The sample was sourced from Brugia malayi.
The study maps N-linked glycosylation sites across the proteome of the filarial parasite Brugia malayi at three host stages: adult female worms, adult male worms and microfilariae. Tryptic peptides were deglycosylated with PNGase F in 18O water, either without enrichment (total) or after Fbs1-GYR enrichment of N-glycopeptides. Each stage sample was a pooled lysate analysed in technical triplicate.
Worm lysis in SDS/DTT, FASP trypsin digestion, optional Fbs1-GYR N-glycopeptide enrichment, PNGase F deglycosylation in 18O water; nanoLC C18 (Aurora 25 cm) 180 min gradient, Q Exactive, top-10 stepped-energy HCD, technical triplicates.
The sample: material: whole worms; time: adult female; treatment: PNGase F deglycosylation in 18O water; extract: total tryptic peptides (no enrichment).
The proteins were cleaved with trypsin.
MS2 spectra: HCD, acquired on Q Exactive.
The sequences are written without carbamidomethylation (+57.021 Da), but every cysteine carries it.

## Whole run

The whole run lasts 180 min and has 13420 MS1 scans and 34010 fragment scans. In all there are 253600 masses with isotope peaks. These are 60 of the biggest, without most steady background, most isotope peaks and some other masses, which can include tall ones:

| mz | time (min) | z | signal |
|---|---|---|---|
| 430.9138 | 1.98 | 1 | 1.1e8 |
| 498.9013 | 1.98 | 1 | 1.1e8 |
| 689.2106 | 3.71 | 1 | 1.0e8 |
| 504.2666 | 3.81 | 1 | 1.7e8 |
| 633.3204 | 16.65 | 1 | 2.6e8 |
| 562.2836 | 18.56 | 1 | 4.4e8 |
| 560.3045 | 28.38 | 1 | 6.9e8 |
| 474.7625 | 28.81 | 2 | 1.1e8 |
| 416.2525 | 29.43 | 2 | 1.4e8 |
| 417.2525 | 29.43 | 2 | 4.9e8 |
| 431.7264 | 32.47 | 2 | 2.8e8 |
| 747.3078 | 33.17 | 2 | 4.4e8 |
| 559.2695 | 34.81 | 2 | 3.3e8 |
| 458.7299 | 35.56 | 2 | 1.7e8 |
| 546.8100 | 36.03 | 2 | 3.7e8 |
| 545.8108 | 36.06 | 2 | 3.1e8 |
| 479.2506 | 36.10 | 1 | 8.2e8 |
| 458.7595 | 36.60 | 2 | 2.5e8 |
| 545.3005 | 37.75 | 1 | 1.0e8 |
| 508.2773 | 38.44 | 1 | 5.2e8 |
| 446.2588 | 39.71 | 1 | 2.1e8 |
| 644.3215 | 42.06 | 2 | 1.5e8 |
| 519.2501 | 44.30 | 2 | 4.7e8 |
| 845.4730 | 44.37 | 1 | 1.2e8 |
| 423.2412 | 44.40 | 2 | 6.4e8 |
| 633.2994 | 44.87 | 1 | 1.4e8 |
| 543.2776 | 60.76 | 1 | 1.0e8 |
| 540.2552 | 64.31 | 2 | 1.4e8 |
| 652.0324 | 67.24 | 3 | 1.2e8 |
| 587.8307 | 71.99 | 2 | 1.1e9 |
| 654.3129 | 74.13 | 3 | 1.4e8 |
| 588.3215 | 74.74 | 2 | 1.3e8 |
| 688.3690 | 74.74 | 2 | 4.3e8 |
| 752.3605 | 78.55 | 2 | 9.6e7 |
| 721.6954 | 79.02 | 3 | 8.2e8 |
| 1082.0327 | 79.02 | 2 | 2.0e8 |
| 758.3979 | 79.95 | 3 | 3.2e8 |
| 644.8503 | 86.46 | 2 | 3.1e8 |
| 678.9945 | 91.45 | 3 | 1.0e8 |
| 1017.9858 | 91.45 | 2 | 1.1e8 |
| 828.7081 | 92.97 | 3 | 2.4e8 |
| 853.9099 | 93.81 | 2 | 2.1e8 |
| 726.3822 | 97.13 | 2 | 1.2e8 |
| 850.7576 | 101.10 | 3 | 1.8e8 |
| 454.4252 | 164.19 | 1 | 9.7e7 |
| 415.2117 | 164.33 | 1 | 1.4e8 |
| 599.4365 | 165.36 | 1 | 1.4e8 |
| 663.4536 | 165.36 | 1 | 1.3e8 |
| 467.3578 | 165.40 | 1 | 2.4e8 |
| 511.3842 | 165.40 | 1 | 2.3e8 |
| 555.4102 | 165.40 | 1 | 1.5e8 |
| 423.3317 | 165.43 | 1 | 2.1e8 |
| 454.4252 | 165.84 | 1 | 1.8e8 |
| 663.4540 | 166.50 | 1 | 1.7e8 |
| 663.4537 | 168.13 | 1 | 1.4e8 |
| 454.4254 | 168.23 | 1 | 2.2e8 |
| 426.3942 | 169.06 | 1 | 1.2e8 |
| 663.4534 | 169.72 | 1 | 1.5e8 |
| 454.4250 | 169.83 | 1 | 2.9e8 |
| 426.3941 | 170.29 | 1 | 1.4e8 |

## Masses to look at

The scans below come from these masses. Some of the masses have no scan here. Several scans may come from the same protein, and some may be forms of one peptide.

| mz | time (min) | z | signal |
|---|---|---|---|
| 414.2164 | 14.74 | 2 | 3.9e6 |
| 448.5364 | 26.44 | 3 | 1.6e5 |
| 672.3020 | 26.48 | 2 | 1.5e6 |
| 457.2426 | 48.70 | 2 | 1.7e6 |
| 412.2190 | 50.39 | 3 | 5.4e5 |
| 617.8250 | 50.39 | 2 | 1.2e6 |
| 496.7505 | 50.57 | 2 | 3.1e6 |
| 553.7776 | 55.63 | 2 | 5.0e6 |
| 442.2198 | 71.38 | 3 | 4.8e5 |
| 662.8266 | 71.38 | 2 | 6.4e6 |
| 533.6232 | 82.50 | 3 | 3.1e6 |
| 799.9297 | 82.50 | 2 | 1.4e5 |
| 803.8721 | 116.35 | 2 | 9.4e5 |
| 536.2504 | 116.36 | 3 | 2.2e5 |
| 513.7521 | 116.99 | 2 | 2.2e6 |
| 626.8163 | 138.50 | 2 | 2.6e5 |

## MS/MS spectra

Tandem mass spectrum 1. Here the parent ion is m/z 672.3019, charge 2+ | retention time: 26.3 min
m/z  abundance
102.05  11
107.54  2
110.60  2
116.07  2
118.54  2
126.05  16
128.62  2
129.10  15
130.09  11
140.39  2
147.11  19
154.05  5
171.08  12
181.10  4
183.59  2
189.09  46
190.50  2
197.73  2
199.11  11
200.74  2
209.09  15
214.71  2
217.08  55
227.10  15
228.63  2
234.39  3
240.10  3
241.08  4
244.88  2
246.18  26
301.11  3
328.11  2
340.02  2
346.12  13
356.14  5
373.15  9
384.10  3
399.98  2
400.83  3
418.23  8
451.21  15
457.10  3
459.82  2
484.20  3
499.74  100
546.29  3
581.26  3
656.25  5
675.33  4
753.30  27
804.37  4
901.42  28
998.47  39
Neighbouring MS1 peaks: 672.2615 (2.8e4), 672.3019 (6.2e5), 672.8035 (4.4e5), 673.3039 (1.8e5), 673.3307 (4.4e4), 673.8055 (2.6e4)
Rank 1: SEEPPEEQGDVK
Estimated confidence: 99%
Runners-up: none found
What each peak is: y(1) 147.11, y(2) 246.18, y(4) 418.23, y(5) 546.29, y(6) 675.33, y(7) 804.37, y(8) 901.42, y(8)^2+ 451.21, y(9) 998.47, y(9)^2+ 499.74, b(2) 217.08, b(3) 346.12, y(1)-H2O 129.10, y(1)-NH3 130.09, b(3)-H2O 328.11, a(2) 189.09, int. EP-CO 199.11, int. EP-H2O 209.09, int. EP 227.10, int. QGD 301.11, int. EEP 356.14, int. PEEQ 484.20, int. PPEEQ 581.26, int. PEEQGD 656.25, imm. E 102.05

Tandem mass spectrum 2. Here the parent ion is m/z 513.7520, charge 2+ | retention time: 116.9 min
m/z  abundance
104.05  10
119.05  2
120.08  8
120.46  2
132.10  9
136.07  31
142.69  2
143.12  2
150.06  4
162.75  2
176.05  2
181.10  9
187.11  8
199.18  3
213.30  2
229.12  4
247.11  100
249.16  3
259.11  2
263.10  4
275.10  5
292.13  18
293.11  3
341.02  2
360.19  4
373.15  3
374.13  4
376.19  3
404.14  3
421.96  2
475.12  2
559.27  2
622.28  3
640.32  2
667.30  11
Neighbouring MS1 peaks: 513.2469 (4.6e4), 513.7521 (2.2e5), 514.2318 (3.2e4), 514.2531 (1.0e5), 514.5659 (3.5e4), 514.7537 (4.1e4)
Rank 1: YQFDLLPM
Estimated confidence: 95%
Runners-up: none found
What each peak is: y(1) 150.06, y(2) 247.11, y(3) 360.19, b(2) 292.13, b(5) 667.30, b(2)-NH3 275.10, int. DL 229.12, int. FD 263.10, int. FDL 376.19, imm. M 104.05, imm. F 120.08, imm. Y 136.07

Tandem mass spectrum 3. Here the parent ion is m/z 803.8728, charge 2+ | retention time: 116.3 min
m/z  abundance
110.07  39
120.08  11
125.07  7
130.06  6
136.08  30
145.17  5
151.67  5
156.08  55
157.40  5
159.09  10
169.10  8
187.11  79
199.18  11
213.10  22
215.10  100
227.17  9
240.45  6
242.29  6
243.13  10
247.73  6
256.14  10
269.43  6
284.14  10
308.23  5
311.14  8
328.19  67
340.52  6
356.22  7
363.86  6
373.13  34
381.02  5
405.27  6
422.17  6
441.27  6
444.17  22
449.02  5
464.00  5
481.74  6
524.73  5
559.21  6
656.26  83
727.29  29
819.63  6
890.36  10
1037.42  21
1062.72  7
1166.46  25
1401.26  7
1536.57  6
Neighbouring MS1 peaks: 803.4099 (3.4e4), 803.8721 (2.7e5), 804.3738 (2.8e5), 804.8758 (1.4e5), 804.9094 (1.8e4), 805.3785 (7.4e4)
Rank 1: DVLIEFYAPWCGH
Estimated confidence: 99%
Runners-up: none found
What each peak is: y(1) 156.08, y(2) 213.10, y(3) 373.13, y(4) 559.21, y(5) 656.26, y(6) 727.29, y(7) 890.36, y(8) 1037.42, y(9) 1166.46, b(2) 215.10, b(3) 328.19, b(4) 441.27, a(2) 187.11, int. AP 169.10, int. LI-CO 199.18, int. LI 227.17, int. IE 243.13, int. PW-CO 256.14, int. PW 284.14, int. FY 311.14, int. LIE 356.22, int. PWC 444.17, imm. H 110.07, imm. F 120.08, imm. Y 136.08, imm. W 159.09

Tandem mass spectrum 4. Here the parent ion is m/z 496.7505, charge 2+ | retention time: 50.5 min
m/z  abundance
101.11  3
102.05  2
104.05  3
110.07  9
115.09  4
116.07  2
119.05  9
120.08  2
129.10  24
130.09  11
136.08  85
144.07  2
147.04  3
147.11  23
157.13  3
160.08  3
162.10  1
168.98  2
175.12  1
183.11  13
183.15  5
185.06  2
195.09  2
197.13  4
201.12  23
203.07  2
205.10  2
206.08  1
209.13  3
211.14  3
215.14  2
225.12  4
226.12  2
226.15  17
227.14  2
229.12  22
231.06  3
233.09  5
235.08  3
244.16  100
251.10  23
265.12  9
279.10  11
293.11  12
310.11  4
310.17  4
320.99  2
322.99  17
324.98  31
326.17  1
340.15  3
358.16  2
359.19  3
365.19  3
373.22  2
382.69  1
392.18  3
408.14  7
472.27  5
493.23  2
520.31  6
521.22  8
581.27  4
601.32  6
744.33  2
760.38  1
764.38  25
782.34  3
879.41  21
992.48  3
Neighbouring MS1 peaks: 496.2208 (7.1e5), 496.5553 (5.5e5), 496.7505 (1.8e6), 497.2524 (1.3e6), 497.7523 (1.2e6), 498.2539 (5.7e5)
Rank 1: IDYELDPK
Estimated confidence: 99%
Runners-up: none found
What each peak is: y(1) 147.11, y(2) 244.16, y(3) 359.19, y(4) 472.27, y(5) 601.32, y(6) 764.38, y(6)^2+ 382.69, y(7) 879.41, b(2) 229.12, b(3) 392.18, b(4) 521.22, y(1)-H2O 129.10, y(1)-NH3 130.09, y(2)-H2O 226.15, y(2)-NH3 227.14, a(2) 201.12, a(4) 493.23, int. DY-CO 251.10, int. YE-CO 265.12, int. DY 279.10, int. YE 293.11, int. LDP 326.17, int. ELD-H2O 340.15, int. ELD 358.16, int. DYE 408.14, imm. K 101.11, imm. E 102.05, imm. Y 136.08

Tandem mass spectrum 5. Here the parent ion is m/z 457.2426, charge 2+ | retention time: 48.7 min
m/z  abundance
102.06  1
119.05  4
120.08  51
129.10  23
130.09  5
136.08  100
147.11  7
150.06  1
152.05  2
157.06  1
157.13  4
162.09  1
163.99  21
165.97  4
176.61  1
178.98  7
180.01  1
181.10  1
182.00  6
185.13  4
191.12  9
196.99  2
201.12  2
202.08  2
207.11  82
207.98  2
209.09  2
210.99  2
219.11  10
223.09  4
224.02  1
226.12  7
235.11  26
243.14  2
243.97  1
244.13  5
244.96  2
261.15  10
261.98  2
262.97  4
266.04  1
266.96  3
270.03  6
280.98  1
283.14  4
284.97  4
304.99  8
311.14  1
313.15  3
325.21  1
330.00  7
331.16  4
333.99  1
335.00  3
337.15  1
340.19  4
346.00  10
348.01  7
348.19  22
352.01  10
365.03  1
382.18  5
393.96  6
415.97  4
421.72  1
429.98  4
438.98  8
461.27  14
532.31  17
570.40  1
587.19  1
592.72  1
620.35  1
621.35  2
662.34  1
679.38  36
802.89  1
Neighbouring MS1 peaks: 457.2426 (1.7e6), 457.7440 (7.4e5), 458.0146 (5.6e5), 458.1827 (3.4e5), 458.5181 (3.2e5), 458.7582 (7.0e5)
Rank 1: AYFAISNK
Estimated confidence: 99%
Runners-up: none found
What each peak is: y(1) 147.11, y(2) 261.15, y(3) 348.19, y(4) 461.27, y(5) 532.31, y(6) 679.38, y(6)^2+ 340.19, y(7)^2+ 421.72, b(2) 235.11, b(3) 382.18, y(1)-H2O 129.10, y(1)-NH3 130.09, y(2)-H2O 243.14, y(2)-NH3 244.13, y(3)-NH3 331.16, y(6)-NH3 662.34, a(2) 207.11, int. AI-CO 157.13, int. AI 185.13, int. FA-CO 191.12, int. IS 201.12, int. SN 202.08, int. FA 219.11, int. YF-CO 283.14, int. YF 311.14, imm. F 120.08, imm. Y 136.08

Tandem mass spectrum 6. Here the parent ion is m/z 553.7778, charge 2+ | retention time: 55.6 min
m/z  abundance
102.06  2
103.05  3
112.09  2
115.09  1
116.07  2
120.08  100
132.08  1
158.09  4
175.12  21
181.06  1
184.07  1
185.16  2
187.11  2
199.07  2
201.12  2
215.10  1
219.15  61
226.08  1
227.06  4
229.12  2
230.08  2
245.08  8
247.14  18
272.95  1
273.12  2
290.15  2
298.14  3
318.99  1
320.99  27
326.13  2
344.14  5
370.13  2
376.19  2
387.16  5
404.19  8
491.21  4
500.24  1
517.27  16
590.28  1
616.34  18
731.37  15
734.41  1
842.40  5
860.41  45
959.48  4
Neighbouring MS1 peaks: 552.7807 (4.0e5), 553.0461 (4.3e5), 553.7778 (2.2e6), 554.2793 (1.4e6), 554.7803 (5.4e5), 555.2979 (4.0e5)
Rank 1: FVEDVINDR
Estimated confidence: 99%
Runners-up: none found
What each peak is: y(1) 175.12, y(2) 290.15, y(3) 404.19, y(4) 517.27, y(5) 616.34, y(6) 731.37, y(7) 860.41, y(8) 959.48, b(2) 247.14, b(3) 376.19, b(4) 491.21, b(5) 590.28, y(1)-NH3 158.09, y(2)-NH3 273.12, y(3)-NH3 387.16, y(4)-NH3 500.24, y(7)-H2O 842.40, a(2) 219.15, int. DV-CO 187.11, int. VE-CO 201.12, int. DV 215.10, int. ED-H2O 227.06, int. VE 229.12, int. ND 230.08, int. ED 245.08, int. VED-H2O 326.13, int. VED 344.14, imm. E 102.06, imm. R-NH3 112.09, imm. F 120.08

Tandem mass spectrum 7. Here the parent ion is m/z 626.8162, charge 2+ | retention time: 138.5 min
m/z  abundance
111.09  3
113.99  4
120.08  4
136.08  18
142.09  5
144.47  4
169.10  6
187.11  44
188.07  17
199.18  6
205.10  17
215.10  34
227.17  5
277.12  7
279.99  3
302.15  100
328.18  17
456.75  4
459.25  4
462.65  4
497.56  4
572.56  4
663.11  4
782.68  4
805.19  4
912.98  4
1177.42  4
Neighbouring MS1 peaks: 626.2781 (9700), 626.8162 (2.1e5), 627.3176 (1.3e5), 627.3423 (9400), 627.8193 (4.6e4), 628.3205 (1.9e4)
Compared with scan 3, this peptide measures about 354.11 Da lighter. Shared peaks include that scan's b(2) and b(3). Moved by the same mass: scan 3's y(4) to 205.10 (y(1) here), y(5) to 302.15 (y(2) here).
Rank 1: DVLIEFYAPW
Estimated confidence: 55%
Runners-up: none found
What each peak is: y(1) 205.10, y(2) 302.15, b(2) 215.10, b(3) 328.18, a(2) 187.11, int. AP 169.10, int. LI-CO 199.18, int. LI 227.17, int. EF 277.12, imm. F 120.08, imm. Y 136.08

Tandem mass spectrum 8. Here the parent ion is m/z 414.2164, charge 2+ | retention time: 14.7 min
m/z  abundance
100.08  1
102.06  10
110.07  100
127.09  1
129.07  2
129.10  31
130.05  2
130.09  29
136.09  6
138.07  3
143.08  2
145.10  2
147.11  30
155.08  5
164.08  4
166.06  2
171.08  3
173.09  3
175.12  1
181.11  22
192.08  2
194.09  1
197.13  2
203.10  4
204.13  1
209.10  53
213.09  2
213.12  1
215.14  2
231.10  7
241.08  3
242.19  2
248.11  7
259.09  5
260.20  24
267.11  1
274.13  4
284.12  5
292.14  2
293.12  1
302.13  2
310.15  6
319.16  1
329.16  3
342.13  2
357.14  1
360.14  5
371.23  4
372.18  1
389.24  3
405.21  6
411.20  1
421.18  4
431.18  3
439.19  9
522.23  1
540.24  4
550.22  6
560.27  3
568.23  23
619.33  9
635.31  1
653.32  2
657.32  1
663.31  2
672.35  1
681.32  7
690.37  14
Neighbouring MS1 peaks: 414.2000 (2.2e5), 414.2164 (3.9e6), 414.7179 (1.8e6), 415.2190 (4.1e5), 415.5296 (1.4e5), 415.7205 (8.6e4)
Rank 1: HATEELK
Estimated confidence: 99%
Runners-up: none found
What each peak is: y(1) 147.11, y(2) 260.20, y(3) 389.24, y(5) 619.33, y(6) 690.37, b(2) 209.10, b(3) 310.15, b(4) 439.19, b(5) 568.23, b(6) 681.32, y(1)-H2O 129.10, y(1)-NH3 130.09, y(2)-H2O 242.19, y(3)-H2O 371.23, y(6)-H2O 672.35, b(3)-H2O 292.14, b(4)-H2O 421.18, b(5)-H2O 550.22, b(6)-H2O 663.31, a(2) 181.11, a(4) 411.20, a(5) 540.24, a(6) 653.32, precursor-H2O^2+ 405.21, int. AT-CO 145.10, int. AT-H2O 155.08, int. AT 173.09, int. TE-CO 203.10, int. TE-H2O 213.09, int. TE 231.10, int. EE-H2O 241.08, int. EE 259.09, int. ATE-H2O 284.12, int. ATE 302.13, int. TEE-H2O 342.13, int. TEE 360.14, int. EEL 372.18, int. ATEE 431.18, imm. E 102.06, imm. H 110.07

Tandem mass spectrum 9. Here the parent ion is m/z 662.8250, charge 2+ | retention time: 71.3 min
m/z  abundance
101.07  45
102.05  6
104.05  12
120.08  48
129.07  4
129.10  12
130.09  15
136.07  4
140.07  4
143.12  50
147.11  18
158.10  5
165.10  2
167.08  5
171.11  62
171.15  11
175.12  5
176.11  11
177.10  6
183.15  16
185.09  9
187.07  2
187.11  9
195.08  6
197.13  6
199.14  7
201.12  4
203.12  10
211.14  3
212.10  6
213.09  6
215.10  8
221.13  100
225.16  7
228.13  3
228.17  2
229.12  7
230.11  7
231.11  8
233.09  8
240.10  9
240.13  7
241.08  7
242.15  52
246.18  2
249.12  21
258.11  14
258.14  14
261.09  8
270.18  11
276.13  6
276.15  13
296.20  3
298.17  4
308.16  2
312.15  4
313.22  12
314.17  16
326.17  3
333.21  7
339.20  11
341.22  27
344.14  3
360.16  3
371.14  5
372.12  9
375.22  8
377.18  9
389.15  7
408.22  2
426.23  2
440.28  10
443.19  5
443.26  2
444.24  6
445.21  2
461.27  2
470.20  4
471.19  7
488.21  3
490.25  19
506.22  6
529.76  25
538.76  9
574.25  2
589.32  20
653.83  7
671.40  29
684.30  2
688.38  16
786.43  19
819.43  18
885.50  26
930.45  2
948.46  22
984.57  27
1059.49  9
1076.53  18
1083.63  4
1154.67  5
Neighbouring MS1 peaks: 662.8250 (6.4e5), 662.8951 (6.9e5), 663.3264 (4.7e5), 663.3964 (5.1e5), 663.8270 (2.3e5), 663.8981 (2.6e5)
Rank 1: TFQEMVVDVEK
Estimated confidence: 99%
Runners-up: none found
What each peak is: y(1) 147.11, y(2) 276.15, y(3) 375.22, y(4) 490.25, y(5) 589.32, y(6) 688.38, y(7) 819.43, y(8) 948.46, y(9) 1076.53, y(9)^2+ 538.76, b(2) 249.12, b(3) 377.18, b(4) 506.22, y(1)-H2O 129.10, y(1)-NH3 130.09, y(2)-H2O 258.14, y(8)-H2O 930.45, y(9)-NH3 1059.49, y(9)-H2O^2+ 529.76, b(2)-H2O 231.11, b(3)-NH3 360.16, b(4)-H2O 488.21, a(2) 221.13, int. VVD 314.17, int. DVE 344.14, int. QEM-H2O 371.14, int. QEM 389.15, int. MVVD 445.21, imm. Q 101.07, imm. E 102.05, imm. M 104.05, imm. F 120.08

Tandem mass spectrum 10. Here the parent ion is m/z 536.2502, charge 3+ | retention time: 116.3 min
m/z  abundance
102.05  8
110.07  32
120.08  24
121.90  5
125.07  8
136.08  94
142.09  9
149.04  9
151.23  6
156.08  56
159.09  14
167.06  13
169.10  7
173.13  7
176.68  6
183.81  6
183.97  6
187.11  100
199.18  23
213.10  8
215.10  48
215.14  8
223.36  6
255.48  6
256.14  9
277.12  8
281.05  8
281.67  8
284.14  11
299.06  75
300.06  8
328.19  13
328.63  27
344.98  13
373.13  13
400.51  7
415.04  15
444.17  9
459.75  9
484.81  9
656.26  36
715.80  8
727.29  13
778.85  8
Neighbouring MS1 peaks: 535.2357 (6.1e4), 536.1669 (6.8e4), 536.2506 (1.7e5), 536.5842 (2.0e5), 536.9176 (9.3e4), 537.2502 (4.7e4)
The same neutral mass as scan 3, at another charge and at about the same time. The peaks in common include scan 3's b(2), b(3), y(1), y(2), y(3), y(5) and y(6).
Rank 1: DVLIEFYAPWCGH
Estimated confidence: 99%
Runners-up: none found
What each peak is: y(1) 156.08, y(2) 213.10, y(3) 373.13, y(5) 656.26, y(5)^2+ 328.63, y(6) 727.29, b(2) 215.10, b(3) 328.19, a(2) 187.11, int. AP 169.10, int. PW-CO 256.14, int. EF 277.12, int. PW 284.14, int. PWC 444.17, imm. E 102.05, imm. H 110.07, imm. F 120.08, imm. Y 136.08, imm. W 159.09

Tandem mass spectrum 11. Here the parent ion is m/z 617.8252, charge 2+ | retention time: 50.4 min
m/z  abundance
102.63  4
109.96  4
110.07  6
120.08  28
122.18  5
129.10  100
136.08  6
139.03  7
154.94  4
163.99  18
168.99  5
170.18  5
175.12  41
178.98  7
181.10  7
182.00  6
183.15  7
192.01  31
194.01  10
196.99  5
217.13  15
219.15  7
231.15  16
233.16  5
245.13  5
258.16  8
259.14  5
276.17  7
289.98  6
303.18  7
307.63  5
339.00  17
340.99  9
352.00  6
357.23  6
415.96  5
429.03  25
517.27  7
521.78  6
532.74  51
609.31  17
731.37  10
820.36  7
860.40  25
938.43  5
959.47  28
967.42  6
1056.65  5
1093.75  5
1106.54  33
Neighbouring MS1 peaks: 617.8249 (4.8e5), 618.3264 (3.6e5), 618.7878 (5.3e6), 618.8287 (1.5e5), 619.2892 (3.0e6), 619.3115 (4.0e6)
Compared with scan 6, this peptide measures about 128.09 Da heavier. Recurring here: scan 6's y(1), y(4), y(6), y(7) and y(8).
Rank 1: KFVEDVINDR
Estimated confidence: 99%
Runners-up: none found
What each peak is: y(1) 175.12, y(4) 517.27, y(6) 731.37, y(7) 860.40, y(8) 959.47, y(9) 1106.54, b(2) 276.17, b(2)-H2O 258.16, b(2)-NH3 259.14, b(3)-H2O 357.23, precursor-NH3^2+ 609.31, imm. F 120.08

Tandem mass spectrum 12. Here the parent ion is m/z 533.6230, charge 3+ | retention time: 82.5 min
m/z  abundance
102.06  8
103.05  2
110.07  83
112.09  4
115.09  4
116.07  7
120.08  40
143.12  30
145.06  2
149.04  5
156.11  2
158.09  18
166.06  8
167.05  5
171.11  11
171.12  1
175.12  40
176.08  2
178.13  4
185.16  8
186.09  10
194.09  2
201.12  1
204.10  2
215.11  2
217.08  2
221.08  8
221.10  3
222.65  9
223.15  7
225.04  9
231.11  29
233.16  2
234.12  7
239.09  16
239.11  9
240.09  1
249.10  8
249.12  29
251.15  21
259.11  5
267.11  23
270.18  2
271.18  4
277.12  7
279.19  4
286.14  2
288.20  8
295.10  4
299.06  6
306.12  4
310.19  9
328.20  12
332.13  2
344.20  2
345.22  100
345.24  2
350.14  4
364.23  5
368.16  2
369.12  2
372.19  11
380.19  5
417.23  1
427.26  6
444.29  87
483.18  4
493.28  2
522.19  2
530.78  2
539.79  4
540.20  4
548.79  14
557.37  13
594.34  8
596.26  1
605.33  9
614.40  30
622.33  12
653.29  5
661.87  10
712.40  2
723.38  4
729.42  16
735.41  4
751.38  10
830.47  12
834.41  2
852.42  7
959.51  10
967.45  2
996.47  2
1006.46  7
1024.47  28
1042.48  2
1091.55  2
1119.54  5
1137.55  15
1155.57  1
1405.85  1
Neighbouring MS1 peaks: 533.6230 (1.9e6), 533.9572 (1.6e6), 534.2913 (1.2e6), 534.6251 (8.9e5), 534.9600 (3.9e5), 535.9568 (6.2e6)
Rank 1: EFLLHETN(deam)GLVGIR
Estimated confidence: 99%
Runners-up: none found
What each peak is: y(1) 175.12, y(2) 288.20, y(3) 345.22, y(4) 444.29, y(4)^2+ 222.65, y(5) 557.37, y(5)^2+ 279.19, y(6) 614.40, y(7) 729.42, y(8) 830.47, y(9) 959.51, y(10)^2+ 548.79, y(11)^2+ 605.33, y(12)^2+ 661.87, y(13)^2+ 735.41, b(2) 277.12, b(9) 1042.48, b(10) 1155.57, y(1)-NH3 158.09, y(2)-NH3 271.18, y(3)-NH3 328.20, y(4)-NH3 427.26, y(7)-NH3 712.40, y(10)-H2O^2+ 539.79, b(2)-H2O 259.11, b(3)-H2O 372.19, b(5)-H2O 622.33, b(6)-H2O 751.38, b(7)-H2O 852.42, b(8)-H2O 967.45, b(9)-H2O 1024.47, b(10)-H2O 1137.55, a(1) 102.06, a(2) 249.12, int. GL-CO 143.12, int. GL 171.11, int. TN(deam) 217.08, int. LH-CO 223.15, int. HE-CO 239.11, int. HE-H2O 249.10, int. LH 251.15, int. HE 267.11, int. GLV 270.18, int. N(deam)GL 286.14, int. HET-H2O 350.14, int. LLH 364.23, int. HET 368.16, int. LHE 380.19, int. HETN(deam) 483.18, int. LLHE 493.28, imm. H 110.07, imm. R-NH3 112.09, imm. F 120.08

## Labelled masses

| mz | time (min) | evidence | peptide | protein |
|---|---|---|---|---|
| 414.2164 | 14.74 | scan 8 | HATEELK | Bma-pdi-3 |
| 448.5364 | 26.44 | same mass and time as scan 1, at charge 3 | SEEPPEEQGDVK | Bma-pdi-3 |
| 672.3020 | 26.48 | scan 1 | SEEPPEEQGDVK | Bma-pdi-3 |
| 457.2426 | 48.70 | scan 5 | AYFAISNK | Bma-pdi-3 |
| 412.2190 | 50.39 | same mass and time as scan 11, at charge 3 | KFVEDVINDR | Bma-pdi-3 |
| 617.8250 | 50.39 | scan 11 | KFVEDVINDR | Bma-pdi-3 |
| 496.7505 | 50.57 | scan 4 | IDYELDPK | Bma-pdi-3 |
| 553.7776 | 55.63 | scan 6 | FVEDVINDR | Bma-pdi-3 |
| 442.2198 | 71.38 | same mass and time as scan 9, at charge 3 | TFQEMVVDVEK | Bma-pdi-3 |
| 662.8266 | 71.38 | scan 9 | TFQEMVVDVEK | Bma-pdi-3 |
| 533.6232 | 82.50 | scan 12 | EFLLHETN(deam)GLVGIR | Bma-pdi-3 |
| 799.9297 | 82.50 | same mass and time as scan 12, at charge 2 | EFLLHETN(deam)GLVGIR | Bma-pdi-3 |
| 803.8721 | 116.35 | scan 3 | DVLIEFYAPWCGH | Bma-pdi-3 |
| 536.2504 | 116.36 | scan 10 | DVLIEFYAPWCGH | Bma-pdi-3 |
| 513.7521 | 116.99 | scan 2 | YQFDLLPM | Bma-pdi-3 |
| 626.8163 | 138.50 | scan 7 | DVLIEFYAPW (uncertain) | Bma-pdi-3, if the peptide is right |

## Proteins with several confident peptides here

- Scans 1, 2, 3, 4, 5, 6, 8, 9, 10, 11 and 12: 10 peptides of Protein disulfide-isomerase (Bma-pdi-3, A0A0J9Y434). These scans cover residues 234-247, 253-260, 267-274, 294-301, 345-354, 361-372, 378-401 and 476-482 of its 497 residues. Scan 7 may belong here too.